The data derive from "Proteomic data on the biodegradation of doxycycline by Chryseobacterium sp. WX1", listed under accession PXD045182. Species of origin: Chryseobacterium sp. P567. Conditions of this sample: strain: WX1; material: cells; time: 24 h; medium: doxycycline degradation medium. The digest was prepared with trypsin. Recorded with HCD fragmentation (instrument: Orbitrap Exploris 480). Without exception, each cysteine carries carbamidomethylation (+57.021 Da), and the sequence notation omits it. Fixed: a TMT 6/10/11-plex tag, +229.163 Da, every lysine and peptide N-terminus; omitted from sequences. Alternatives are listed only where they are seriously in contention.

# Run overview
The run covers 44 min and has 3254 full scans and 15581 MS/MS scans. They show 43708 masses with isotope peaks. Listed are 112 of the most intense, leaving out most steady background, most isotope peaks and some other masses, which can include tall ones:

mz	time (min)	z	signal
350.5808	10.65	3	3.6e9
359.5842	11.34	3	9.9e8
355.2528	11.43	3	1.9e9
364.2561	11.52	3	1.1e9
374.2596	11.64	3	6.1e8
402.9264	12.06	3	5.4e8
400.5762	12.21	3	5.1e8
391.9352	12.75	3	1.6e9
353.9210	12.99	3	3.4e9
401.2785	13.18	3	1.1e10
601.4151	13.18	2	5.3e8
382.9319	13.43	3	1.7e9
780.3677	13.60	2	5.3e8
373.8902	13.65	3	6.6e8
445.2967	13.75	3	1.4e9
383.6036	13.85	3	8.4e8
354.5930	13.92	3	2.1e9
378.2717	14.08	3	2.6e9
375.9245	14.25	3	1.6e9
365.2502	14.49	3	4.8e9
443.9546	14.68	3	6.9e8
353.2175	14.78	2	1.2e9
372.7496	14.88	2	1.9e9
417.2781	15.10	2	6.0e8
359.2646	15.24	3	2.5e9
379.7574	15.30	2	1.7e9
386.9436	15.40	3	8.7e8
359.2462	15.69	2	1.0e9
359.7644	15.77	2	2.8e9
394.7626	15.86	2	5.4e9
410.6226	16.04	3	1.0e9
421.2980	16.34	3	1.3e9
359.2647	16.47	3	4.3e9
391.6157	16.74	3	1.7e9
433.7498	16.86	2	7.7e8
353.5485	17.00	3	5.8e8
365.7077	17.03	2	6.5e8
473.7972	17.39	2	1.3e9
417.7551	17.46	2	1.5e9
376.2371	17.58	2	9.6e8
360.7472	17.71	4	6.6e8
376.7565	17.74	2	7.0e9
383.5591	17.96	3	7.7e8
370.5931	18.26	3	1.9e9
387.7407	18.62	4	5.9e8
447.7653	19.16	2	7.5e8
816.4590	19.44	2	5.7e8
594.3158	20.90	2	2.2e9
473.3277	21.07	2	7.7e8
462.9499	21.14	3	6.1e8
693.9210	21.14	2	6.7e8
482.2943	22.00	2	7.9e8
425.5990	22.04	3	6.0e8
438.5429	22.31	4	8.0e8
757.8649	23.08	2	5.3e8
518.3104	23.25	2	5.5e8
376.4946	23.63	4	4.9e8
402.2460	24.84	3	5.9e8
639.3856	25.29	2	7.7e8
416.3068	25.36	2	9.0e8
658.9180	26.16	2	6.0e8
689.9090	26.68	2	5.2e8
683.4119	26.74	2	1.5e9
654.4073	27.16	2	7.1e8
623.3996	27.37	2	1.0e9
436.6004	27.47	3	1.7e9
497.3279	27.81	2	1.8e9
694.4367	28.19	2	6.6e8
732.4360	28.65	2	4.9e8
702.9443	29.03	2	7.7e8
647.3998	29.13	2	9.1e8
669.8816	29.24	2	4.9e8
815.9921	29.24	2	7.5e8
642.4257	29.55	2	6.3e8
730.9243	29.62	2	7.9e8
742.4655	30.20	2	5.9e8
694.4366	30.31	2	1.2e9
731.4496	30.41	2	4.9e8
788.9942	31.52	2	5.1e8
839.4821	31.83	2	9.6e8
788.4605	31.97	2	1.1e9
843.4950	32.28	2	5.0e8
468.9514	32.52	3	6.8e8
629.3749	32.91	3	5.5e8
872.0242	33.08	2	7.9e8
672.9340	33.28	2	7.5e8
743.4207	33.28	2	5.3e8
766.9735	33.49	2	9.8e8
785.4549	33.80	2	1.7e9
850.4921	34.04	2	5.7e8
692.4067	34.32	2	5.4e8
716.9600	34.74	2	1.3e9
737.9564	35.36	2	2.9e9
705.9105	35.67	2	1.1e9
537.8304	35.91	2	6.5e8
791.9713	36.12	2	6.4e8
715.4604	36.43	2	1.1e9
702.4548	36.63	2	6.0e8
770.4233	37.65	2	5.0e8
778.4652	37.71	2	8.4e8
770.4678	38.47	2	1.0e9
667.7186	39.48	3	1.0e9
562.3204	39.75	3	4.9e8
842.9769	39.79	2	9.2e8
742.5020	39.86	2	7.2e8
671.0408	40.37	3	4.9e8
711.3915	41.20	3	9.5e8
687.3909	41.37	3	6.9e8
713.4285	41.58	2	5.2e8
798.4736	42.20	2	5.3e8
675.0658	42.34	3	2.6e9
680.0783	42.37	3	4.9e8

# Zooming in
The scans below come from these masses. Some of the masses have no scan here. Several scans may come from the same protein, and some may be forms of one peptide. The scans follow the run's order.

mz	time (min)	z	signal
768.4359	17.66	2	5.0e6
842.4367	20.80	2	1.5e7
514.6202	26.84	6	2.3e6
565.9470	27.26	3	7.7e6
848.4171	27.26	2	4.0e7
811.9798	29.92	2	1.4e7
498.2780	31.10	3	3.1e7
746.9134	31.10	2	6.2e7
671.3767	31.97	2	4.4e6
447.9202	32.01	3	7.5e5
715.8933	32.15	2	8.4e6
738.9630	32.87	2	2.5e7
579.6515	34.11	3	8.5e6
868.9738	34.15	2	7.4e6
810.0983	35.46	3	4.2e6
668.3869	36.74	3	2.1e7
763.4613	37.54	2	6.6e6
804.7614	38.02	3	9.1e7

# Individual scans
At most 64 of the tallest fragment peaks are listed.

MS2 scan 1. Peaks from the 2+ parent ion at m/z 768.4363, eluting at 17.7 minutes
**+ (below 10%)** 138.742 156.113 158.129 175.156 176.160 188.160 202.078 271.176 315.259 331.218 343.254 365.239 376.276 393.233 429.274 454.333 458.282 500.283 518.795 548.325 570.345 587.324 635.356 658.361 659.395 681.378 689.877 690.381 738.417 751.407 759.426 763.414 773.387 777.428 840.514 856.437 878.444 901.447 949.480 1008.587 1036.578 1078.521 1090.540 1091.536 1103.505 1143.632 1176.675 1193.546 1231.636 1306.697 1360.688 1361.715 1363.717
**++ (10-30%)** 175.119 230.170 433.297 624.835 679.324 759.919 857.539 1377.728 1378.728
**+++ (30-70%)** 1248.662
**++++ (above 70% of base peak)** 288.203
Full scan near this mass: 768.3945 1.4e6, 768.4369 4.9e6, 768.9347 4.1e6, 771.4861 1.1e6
Possible identities:
#1 YGNDKPDIR, 80%
#2 other, 20%
Fragment matches: 175.119 = y1 | 230.170 = cleaved tag | 271.176 = y2-NH3 | 288.203 = y2 | 365.239 = a1 | 393.233 = b1 | 429.274 = y5++ | 500.283 = y4 | 518.795 = b5++ | 570.345 = internal DKP | 624.835 = b7++ | 679.324 = b4 | 681.378 = b8++ | 759.426 = prec-H2O++ | 759.919 = prec-NH3++ | 840.514 = y5-NH3 | 857.539 = y5 | 1008.587 = a5 | 1036.578 = b5 | 1143.632 = y8 | 1231.636 = b7-NH3 | 1248.662 = b7

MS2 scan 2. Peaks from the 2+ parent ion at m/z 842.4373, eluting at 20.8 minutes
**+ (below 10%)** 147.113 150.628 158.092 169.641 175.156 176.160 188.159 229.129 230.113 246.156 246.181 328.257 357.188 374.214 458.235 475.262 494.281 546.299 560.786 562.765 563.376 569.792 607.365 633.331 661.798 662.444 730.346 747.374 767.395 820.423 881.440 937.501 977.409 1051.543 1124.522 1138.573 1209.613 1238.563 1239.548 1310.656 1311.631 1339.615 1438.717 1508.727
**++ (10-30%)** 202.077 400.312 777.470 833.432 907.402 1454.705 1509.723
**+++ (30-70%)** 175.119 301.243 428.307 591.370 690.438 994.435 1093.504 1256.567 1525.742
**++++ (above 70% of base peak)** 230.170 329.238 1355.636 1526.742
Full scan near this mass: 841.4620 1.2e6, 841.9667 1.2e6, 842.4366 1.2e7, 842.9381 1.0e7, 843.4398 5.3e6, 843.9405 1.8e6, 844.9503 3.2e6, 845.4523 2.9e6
Possible identities:
#1 VVYVSCNSATQAR, 99%
Fragment matches: 158.092 = y1-NH3 | 175.119 = y1 | 229.129 = y2-NH3 | 230.113 = internal TQ | 230.170 = cleaved tag | 246.156 = y2 | 301.243 = a1 | 329.238 = b1 | 357.188 = y3-NH3 | 374.214 = y3 | 400.312 = a2 | 428.307 = b2 | 458.235 = y4-NH3 | 475.262 = y4 | 546.299 = y5 | 563.376 = a3 | 591.370 = b3 | 633.331 = y6 | 662.444 = a4 | 690.438 = b4 | 730.346 = y7-NH3 | 747.374 = y7 | 777.470 = b5 | 833.432 = prec-H2O++ | 907.402 = y8 | 937.501 = b6 | 977.409 = y9-NH3 | 994.435 = y9 | 1051.543 = b7 | 1093.504 = y10 | 1138.573 = b8 | 1209.613 = b9 | 1238.563 = y11-H2O | 1239.548 = y11-NH3 | 1256.567 = y11 | 1310.656 = b10 | 1355.636 = y12 | 1438.717 = b11

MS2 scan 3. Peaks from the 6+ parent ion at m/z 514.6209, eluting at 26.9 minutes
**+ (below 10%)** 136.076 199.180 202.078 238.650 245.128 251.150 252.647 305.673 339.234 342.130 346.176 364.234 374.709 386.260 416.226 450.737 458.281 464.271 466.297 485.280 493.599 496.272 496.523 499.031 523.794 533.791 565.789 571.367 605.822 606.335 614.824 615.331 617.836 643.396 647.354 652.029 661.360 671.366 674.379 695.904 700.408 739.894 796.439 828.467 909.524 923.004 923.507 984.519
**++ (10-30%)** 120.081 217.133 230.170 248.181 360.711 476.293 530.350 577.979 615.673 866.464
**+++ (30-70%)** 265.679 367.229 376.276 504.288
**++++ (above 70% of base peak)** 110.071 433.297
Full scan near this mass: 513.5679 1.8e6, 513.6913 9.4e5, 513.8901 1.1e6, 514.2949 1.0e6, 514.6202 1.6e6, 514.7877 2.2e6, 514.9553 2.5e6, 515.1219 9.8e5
Possible identities:
#1 HHPFTSPKPEDIHLLETDPGK, 65%
#2 HHPFTSPKPEDIHLIETDPGK, 30%
I/L variants: identical fragment masses.
Fragment matches (best match): 110.071 = imm H | 120.081 = imm F | 217.133 = internal PF-CO | 230.170 = cleaved tag | 245.128 = internal PF | 251.150 = internal IH | 252.647 = b2++ | 265.679 = y3++ | 339.234 = a1 | 342.130 = internal PED | 346.176 = internal PFT | 364.234 = internal IHL | 367.229 = b1 | 374.709 = b4++ | 376.276 = y1 | 416.226 = b5-H2O++ | 433.297 = y2 | 464.271 = b8+++ | 476.293 = a2 | 504.288 = b2 | 530.350 = y3 | 577.979 = b11+++ | 615.673 = b12+++ | 643.396 = internal TSPK | 661.360 = b13+++ | 695.904 = b8++ | 796.439 = internal PKPED | 866.464 = b11++ | 909.524 = internal PKPEDI | 923.004 = b12++ | 923.507 = b12++ iso1

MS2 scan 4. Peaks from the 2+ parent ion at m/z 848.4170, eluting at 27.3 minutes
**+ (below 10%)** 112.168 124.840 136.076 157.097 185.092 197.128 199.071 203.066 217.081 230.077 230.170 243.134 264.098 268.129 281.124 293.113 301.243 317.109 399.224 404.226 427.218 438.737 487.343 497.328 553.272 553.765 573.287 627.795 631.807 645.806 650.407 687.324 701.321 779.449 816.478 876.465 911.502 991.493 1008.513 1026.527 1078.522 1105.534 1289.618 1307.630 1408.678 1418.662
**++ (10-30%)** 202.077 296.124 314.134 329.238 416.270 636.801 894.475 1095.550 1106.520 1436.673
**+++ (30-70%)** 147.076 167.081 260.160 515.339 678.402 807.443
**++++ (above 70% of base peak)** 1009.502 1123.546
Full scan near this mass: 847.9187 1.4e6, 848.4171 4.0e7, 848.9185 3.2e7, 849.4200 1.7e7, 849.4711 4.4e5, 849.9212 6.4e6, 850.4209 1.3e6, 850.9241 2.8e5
Possible identities:
#1 VSVYESDNPSEIQ, 99%
Fragment matches: 136.076 = imm Y | 147.076 = y1 | 157.097 = internal PS-CO | 167.081 = internal PS-H2O | 185.092 = internal PS | 199.071 = internal ES-H2O | 203.066 = internal SD | 217.081 = internal ES | 230.077 = internal DN | 230.170 = cleaved tag | 243.134 = y2-NH3 | 260.160 = y2 | 293.113 = internal YE | 296.124 = internal PSE-H2O | 301.243 = a1 | 314.134 = internal PSE | 317.109 = internal SDN | 329.238 = b1 | 416.270 = b2 | 427.218 = internal PSEI | 487.343 = a3 | 497.328 = b3-H2O | 515.339 = b3 | 573.287 = y5 | 650.407 = a4 | 678.402 = b4 | 687.324 = y6 | 779.449 = a5 | 807.443 = b5 | 876.465 = b6-H2O | 894.475 = b6 | 991.493 = b7-H2O | 1009.502 = b7 | 1095.550 = a8 | 1105.534 = b8-H2O | 1106.520 = b8-NH3 | 1123.546 = b8 | 1289.618 = b10-H2O | 1307.630 = b10 | 1408.678 = a11 | 1418.662 = b11-H2O | 1436.673 = b11

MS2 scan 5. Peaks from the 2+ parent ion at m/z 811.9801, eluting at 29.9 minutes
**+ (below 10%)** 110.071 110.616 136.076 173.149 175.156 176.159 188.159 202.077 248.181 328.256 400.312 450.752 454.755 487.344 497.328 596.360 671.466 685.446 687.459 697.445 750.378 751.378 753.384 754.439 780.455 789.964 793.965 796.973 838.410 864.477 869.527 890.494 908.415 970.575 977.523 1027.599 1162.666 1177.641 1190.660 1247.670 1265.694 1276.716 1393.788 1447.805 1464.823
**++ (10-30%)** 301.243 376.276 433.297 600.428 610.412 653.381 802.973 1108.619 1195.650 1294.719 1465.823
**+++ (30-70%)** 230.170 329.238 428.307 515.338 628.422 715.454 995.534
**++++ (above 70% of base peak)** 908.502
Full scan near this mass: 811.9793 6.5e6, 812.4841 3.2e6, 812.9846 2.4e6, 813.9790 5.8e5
Possible identities:
#1 VVSLSPGTGYGK, 99%
Fragment matches: 136.076 = imm Y | 230.170 = cleaved tag | 301.243 = a1 | 329.238 = b1 | 376.276 = y1 | 400.312 = a2 | 428.307 = b2 | 433.297 = y2 | 454.755 = y7++ | 487.344 = a3 | 497.328 = b3-H2O | 515.338 = b3 | 596.360 = y3 | 600.428 = a4 | 610.412 = b4-H2O | 628.422 = b4 | 653.381 = y4 | 687.459 = a5 | 697.445 = b5-H2O | 715.454 = b5 | 802.973 = prec-H2O++ | 869.527 = b7 | 890.494 = y7-H2O | 908.502 = y7 | 970.575 = b8 | 977.523 = y8-H2O | 995.534 = y8 | 1027.599 = b9 | 1108.619 = y9 | 1162.666 = a10 | 1177.641 = y10-H2O | 1190.660 = b10 | 1195.650 = y10 | 1247.670 = b11 | 1276.716 = y11-H2O | 1294.719 = y11

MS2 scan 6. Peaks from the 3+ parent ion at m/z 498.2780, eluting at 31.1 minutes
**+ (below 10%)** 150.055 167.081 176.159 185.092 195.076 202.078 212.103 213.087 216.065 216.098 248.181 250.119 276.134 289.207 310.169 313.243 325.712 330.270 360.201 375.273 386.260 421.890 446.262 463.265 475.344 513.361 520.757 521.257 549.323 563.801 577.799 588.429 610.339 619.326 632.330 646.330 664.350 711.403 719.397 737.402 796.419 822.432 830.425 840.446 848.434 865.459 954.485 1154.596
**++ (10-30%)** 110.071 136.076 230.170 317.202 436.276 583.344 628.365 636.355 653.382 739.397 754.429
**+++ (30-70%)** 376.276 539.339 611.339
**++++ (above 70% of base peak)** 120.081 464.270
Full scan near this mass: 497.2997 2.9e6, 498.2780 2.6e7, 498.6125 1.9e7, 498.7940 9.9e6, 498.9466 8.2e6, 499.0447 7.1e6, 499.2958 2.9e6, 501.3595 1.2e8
Possible identities:
#1 SFFQTNYK, 99%
Fragment matches: 120.081 = imm F | 136.076 = imm Y | 216.098 = internal TN | 230.170 = cleaved tag | 276.134 = internal FQ | 289.207 = a1 | 317.202 = b1 | 376.276 = y1 | 436.276 = a2 | 446.262 = b2-H2O | 464.270 = b2 | 539.339 = y2 | 583.344 = a3 | 611.339 = b3 | 636.355 = y3-NH3 | 653.382 = y3 | 711.403 = a4 | 737.402 = y4-NH3 | 739.397 = b4 | 754.429 = y4 | 822.432 = b5-H2O | 840.446 = b5 | 865.459 = y5-NH3 | 954.485 = b6

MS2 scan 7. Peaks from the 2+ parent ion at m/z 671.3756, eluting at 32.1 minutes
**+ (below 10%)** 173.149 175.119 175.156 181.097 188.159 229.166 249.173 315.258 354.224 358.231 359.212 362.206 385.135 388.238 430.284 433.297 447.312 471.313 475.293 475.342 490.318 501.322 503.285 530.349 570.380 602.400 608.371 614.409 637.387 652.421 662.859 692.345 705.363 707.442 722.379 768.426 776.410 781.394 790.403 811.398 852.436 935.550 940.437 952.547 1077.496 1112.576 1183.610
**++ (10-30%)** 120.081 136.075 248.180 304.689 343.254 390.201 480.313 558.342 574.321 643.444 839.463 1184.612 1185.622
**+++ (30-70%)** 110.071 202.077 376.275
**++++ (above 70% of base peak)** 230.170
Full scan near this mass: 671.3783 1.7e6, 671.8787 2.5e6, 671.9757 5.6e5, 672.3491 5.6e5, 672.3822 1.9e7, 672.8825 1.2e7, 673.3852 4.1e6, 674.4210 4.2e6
Possible identities:
#1 CIAMFNK, 99%
Fragment matches: 120.081 = imm F | 230.170 = cleaved tag | 362.206 = a1 | 376.275 = y1 | 390.201 = b1 | 475.293 = a2 | 490.318 = y2 | 503.285 = b2 | 574.321 = b3 | 637.387 = y3 | 662.859 = prec-NH3++ | 705.363 = b4 | 768.426 = y4 | 839.463 = y5 | 852.436 = b5 | 952.547 = y6

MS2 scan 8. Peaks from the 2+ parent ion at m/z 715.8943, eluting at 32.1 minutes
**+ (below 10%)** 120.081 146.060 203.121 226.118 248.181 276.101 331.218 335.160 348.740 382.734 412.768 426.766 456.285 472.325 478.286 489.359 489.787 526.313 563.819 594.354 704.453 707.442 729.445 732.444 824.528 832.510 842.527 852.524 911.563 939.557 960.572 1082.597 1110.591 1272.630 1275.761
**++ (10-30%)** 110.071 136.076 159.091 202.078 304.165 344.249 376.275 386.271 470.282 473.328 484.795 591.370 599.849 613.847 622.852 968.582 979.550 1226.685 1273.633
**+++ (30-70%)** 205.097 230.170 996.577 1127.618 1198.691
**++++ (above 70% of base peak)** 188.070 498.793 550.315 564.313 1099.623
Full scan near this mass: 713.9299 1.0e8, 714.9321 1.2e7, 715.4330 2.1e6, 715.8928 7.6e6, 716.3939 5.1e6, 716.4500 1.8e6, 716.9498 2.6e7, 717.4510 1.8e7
Possible identities:
#1 RPQIGASGMVW, 99%
Fragment matches: 159.091 = imm W | 205.097 = y1 | 226.118 = internal PQ | 230.170 = cleaved tag | 276.101 = internal SGM | 304.165 = y2 | 382.734 = b5-NH3++ | 386.271 = b1 | 426.766 = b6++ | 470.282 = b7++ | 489.787 = b8-H2O++ | 498.793 = b8++ | 564.313 = b9++ | 594.354 = b3-NH3 | 613.847 = b10++ | 707.442 = b4-NH3 | 824.528 = a6 | 852.524 = b6 | 911.563 = a7 | 939.557 = b7 | 968.582 = a8 | 979.550 = b8-NH3 | 996.577 = b8 | 1099.623 = a9 | 1110.591 = b9-NH3 | 1127.618 = b9 | 1198.691 = a10 | 1226.685 = b10

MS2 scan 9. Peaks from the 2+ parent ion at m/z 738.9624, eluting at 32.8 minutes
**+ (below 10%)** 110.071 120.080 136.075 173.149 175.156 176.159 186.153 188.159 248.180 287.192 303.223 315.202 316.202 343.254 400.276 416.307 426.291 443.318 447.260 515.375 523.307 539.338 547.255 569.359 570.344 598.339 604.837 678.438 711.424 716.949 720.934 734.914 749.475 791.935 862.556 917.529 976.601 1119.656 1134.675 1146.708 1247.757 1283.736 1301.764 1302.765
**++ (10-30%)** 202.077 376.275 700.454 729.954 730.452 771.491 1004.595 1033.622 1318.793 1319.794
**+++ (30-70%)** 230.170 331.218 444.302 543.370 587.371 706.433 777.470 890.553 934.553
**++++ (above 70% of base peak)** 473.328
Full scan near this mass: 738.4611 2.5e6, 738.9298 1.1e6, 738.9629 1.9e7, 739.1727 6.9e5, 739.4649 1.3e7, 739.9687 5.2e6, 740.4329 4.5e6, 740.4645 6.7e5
Possible identities:
#1 TLVYAINPK, 99%
Fragment matches: 136.075 = imm Y | 230.170 = cleaved tag | 303.223 = a1 | 331.218 = b1 | 376.275 = y1 | 416.307 = a2 | 426.291 = b2-H2O | 444.302 = b2 | 447.260 = internal LVYA | 473.328 = y2 | 515.375 = a3 | 543.370 = b3 | 569.359 = y3-H2O | 570.344 = y3-NH3 | 587.371 = y3 | 678.438 = a4 | 700.454 = y4 | 706.433 = b4 | 729.954 = prec-H2O++ | 730.452 = prec-NH3++ | 749.475 = a5 | 771.491 = y5 | 777.470 = b5 | 862.556 = a6 | 890.553 = b6 | 917.529 = y6-NH3 | 934.553 = y6 | 976.601 = a7 | 1004.595 = b7 | 1033.622 = y7 | 1146.708 = y8

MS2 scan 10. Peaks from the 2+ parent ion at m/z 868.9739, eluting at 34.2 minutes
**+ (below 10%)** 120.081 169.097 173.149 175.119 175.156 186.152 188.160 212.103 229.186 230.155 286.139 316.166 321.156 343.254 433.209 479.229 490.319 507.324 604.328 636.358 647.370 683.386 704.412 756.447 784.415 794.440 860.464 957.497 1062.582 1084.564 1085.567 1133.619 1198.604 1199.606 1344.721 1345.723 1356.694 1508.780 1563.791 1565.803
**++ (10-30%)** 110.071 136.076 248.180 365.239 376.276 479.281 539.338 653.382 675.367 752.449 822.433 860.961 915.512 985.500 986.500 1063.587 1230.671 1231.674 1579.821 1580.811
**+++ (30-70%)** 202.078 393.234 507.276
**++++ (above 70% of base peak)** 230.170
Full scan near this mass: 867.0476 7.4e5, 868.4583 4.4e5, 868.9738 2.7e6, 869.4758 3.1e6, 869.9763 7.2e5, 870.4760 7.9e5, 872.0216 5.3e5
Possible identities:
#1 YNPAFYVNYK, 99%
Fragment matches: 120.081 = imm F | 136.076 = imm Y | 169.097 = internal PA | 212.103 = internal NP | 230.170 = cleaved tag | 316.166 = internal PAF | 365.239 = a1 | 376.276 = y1 | 393.234 = b1 | 479.229 = internal PAFY | 479.281 = a2 | 507.276 = b2 | 539.338 = y2 | 604.328 = b3 | 636.358 = y3-NH3 | 647.370 = a4 | 653.382 = y3 | 675.367 = b4 | 752.449 = y4 | 794.440 = a5 | 822.433 = b5 | 860.464 = prec-NH3++ | 915.512 = y5 | 957.497 = a6 | 985.500 = b6 | 986.500 = b6 iso1 | 1062.582 = y6 | 1084.564 = b7 | 1133.619 = y7 | 1198.604 = b8 | 1230.671 = y8 | 1344.721 = y9

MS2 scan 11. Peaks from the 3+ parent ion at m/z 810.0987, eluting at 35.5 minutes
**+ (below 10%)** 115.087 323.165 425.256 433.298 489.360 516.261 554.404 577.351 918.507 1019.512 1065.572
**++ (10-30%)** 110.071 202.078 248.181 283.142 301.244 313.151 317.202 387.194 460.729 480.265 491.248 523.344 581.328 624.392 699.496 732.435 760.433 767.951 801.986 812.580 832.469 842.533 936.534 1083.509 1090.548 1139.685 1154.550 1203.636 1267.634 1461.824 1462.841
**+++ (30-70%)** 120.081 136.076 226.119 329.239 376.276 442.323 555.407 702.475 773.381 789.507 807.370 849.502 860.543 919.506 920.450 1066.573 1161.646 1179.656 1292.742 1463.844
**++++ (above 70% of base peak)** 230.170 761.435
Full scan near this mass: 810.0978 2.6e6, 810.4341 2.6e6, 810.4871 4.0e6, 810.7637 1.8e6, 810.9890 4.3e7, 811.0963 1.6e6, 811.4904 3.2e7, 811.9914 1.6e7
Possible identities:
#1 M[Oxidation]NPGQFYALPQSPQTFK, 99%
Fragment matches: 120.081 = imm F | 136.076 = imm Y | 230.170 = cleaved tag | 283.142 = internal PGQ | 313.151 = internal PQS | 376.276 = y1 | 425.256 = y5++ | 491.248 = b2 | 523.344 = y2 | 581.328 = y8++ | 624.392 = y3 | 773.381 = b5 | 832.469 = y5-NH3 | 849.502 = y5 | 919.506 = y6-NH3 | 920.450 = b6 | 936.534 = y6 | 1019.512 = b7-CH4SO | 1083.509 = b7 | 1090.548 = b8-CH4SO | 1154.550 = b8 | 1161.646 = y8 | 1203.636 = b9-CH4SO | 1267.634 = b9

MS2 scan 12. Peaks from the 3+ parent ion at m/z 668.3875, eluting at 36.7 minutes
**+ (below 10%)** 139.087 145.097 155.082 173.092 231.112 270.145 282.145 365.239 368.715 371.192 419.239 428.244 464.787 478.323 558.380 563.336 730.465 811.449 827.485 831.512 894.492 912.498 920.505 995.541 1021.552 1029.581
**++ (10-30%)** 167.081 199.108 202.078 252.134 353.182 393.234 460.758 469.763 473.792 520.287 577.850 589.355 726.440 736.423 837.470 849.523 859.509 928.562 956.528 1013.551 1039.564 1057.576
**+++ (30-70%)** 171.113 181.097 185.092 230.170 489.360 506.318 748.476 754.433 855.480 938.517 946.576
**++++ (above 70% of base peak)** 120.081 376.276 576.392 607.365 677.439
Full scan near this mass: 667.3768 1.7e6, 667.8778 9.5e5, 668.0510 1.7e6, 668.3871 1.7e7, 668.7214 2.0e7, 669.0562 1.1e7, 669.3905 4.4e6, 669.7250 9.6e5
Possible identities:
#1 YLTFTTTPTATSLK, 99%
Fragment matches: 120.081 = imm F | 145.097 = internal TA-CO | 155.082 = internal TA-H2O | 171.113 = internal TP-CO | 173.092 = internal TA | 181.097 = internal TP-H2O | 199.108 = internal TP | 230.170 = cleaved tag | 252.134 = internal PTA-H2O | 270.145 = internal PTA | 365.239 = a1 | 371.192 = internal TPTA | 376.276 = y1 | 393.234 = b1 | 464.787 = y7-H2O++ | 473.792 = y7++ | 478.323 = a2 | 489.360 = y2 | 506.318 = b2 | 558.380 = y3-H2O | 576.392 = y3 | 589.355 = b3-H2O | 607.365 = b3 | 677.439 = y4 | 726.440 = a4 | 730.465 = y5-H2O | 736.423 = b4-H2O | 748.476 = y5 | 754.433 = b4 | 827.485 = a5 | 831.512 = y6-H2O | 837.470 = b5-H2O | 849.523 = y6 | 855.480 = b5 | 928.562 = y7-H2O | 938.517 = b6-H2O | 946.576 = y7 | 956.528 = b6 | 1029.581 = a7 | 1039.564 = b7-H2O | 1057.576 = b7

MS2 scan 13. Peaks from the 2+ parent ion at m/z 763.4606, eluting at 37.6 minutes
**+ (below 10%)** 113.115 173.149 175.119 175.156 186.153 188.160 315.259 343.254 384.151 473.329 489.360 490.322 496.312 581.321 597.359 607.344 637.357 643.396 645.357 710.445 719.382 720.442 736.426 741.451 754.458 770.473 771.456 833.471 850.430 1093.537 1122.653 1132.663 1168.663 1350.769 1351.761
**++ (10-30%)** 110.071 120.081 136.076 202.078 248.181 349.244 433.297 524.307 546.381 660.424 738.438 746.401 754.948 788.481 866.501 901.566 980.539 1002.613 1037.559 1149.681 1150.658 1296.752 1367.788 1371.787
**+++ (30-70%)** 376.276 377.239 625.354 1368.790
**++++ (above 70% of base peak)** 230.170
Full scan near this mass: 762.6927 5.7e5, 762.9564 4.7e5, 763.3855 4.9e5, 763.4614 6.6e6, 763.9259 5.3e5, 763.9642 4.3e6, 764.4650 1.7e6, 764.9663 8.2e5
Possible identities:
#1 FFTIQNGIK, 99%
Fragment matches: 120.081 = imm F | 230.170 = cleaved tag | 349.244 = a1 | 376.276 = y1 | 377.239 = b1 | 489.360 = y2 | 496.312 = a2 | 524.307 = b2 | 546.381 = y3 | 597.359 = a3 | 607.344 = b3-H2O | 625.354 = b3 | 643.396 = y4-NH3 | 660.424 = y4 | 710.445 = a4 | 738.438 = b4 | 754.458 = prec-H2O++ | 754.948 = prec-NH3++ | 771.456 = y5-NH3 | 788.481 = y5 | 866.501 = b5 | 901.566 = y6 | 980.539 = b6 | 1002.613 = y7 | 1037.559 = b7 | 1132.663 = y8-NH3 | 1149.681 = y8

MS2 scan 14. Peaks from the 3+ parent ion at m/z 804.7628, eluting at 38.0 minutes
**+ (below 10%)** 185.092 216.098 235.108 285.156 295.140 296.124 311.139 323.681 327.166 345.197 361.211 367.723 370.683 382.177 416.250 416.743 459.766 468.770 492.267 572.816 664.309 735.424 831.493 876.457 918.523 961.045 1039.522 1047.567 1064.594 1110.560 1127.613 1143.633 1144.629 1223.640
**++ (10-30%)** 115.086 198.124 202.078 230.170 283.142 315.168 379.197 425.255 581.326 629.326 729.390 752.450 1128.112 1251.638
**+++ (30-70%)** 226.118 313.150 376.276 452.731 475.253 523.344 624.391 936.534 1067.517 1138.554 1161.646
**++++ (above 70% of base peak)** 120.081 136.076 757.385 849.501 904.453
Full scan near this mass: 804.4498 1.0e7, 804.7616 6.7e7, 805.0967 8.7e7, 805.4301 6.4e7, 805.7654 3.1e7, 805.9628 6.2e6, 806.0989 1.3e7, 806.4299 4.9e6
Relative to scan 11, this peptide measures about 16.01 Da lighter. The peaks in common include that scan's y1, y2, y3, y5, y5++, y6, y8 and y8++. Shifted by that mass: scan 11's b5 to 757.385, b6 to 904.453, b7 to 1067.517, b8 to 1138.554, b9 to 1251.638.
Possible identities:
#1 MNPGQFYALPQSPQTFK, 99%
Fragment matches: 120.081 = imm F | 136.076 = imm Y | 185.092 = internal SP | 198.124 = internal PQ-CO | 216.098 = internal QS | 226.118 = internal PQ | 230.170 = cleaved tag | 235.108 = internal YA | 283.142 = internal PGQ | 295.140 = internal PQS-H2O | 311.139 = internal FY | 313.150 = internal PQS | 327.166 = internal PQT | 361.211 = b1 | 367.723 = y4-H2O++ | 376.276 = y1 | 382.177 = internal FYA | 416.250 = y5-H2O++ | 416.743 = y5-NH3++ | 425.255 = y5++ | 459.766 = y6-H2O++ | 468.770 = y6++ | 475.253 = b2 | 523.344 = y2 | 572.816 = y8-NH3++ | 581.326 = y8++ | 624.391 = y3 | 629.326 = b4 | 664.309 = internal PGQFYA | 729.390 = a5 | 735.424 = y4-NH3 | 752.450 = y4 | 757.385 = b5 | 831.493 = y5-H2O | 849.501 = y5 | 876.457 = a6 | 904.453 = b6 | 918.523 = y6-H2O | 936.534 = y6 | 1039.522 = a7 | 1047.567 = y7-NH3 | 1064.594 = y7 | 1067.517 = b7 | 1110.560 = a8 | 1138.554 = b8 | 1143.633 = y8-H2O | 1144.629 = y8-NH3 | 1161.646 = y8 | 1223.640 = a9 | 1251.638 = b9

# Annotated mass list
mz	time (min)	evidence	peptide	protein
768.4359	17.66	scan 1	YGNDKPDIR (uncertain)	aspS, if the peptide is right
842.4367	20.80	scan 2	VVYVSCNSATQAR	rlmD
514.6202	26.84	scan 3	HHPFTSPKPEDIHLLETDPGK (I or L uncertain)	aspS
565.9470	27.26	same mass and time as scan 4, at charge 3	VSVYESDNPSEIQ	DUF2007 domain-containing protein (A0A411DTK8)
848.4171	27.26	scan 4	VSVYESDNPSEIQ	DUF2007 domain-containing protein (A0A411DTK8)
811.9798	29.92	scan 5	VVSLSPGTGYGK	M23ase beta-sheet core domain-containing protein (A0A411DQR3)
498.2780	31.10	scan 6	SFFQTNYK	rlmD
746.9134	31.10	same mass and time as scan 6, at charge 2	SFFQTNYK	rlmD
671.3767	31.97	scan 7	CIAMFNK	M23ase beta-sheet core domain-containing protein (A0A411DQR3)
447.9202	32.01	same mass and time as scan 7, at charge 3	CIAMFNK	M23ase beta-sheet core domain-containing protein (A0A411DQR3)
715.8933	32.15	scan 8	RPQIGASGMVW	aspS
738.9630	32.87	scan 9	TLVYAINPK	rlmD
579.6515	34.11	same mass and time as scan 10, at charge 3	YNPAFYVNYK	M23ase beta-sheet core domain-containing protein (A0A411DQR3)
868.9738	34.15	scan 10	YNPAFYVNYK	M23ase beta-sheet core domain-containing protein (A0A411DQR3)
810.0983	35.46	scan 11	M[Oxidation]NPGQFYALPQSPQTFK	aspS
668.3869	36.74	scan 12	YLTFTTTPTATSLK	DUF2007 domain-containing protein (A0A411DTK8)
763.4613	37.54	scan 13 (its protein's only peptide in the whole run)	FFTIQNGIK	TerC/Alx family metal homeostasis membrane protein (A0AAD0YZI3) (rests on one peptide)
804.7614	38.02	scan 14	MNPGQFYALPQSPQTFK	aspS

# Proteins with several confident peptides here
- Scans 2, 6 and 9: 3 peptides of 23S rRNA (Uracil(1939)-C(5))-methyltransferase RlmD (rlmD, A0A411DI34, Chryseobacterium indologenes). These scans cover residues 257-265, 299-306 and 423-435 of its 470 residues.
- Scans 3, 8, 11 and 14: 3 peptides of Aspartate--tRNA ligase (aspS, A0A411DI37, Chryseobacterium indologenes). These scans cover residues 185-201, 341-351 and 445-465 of its 584 residues. Scan 1 may belong here too.
- Scans 4 and 12: 2 peptides of DUF2007 domain-containing protein (EU348_22125, A0A411DTK8, Chryseobacterium indologenes). These scans cover residues 7-19 and 38-51 of its 76 residues.
- Scans 5, 7 and 10: 3 peptides of M23ase beta-sheet core domain-containing protein (EU348_16550, A0A411DQR3, Chryseobacterium indologenes). These scans cover residues 138-144, 763-774 and 892-901 of its 920 residues.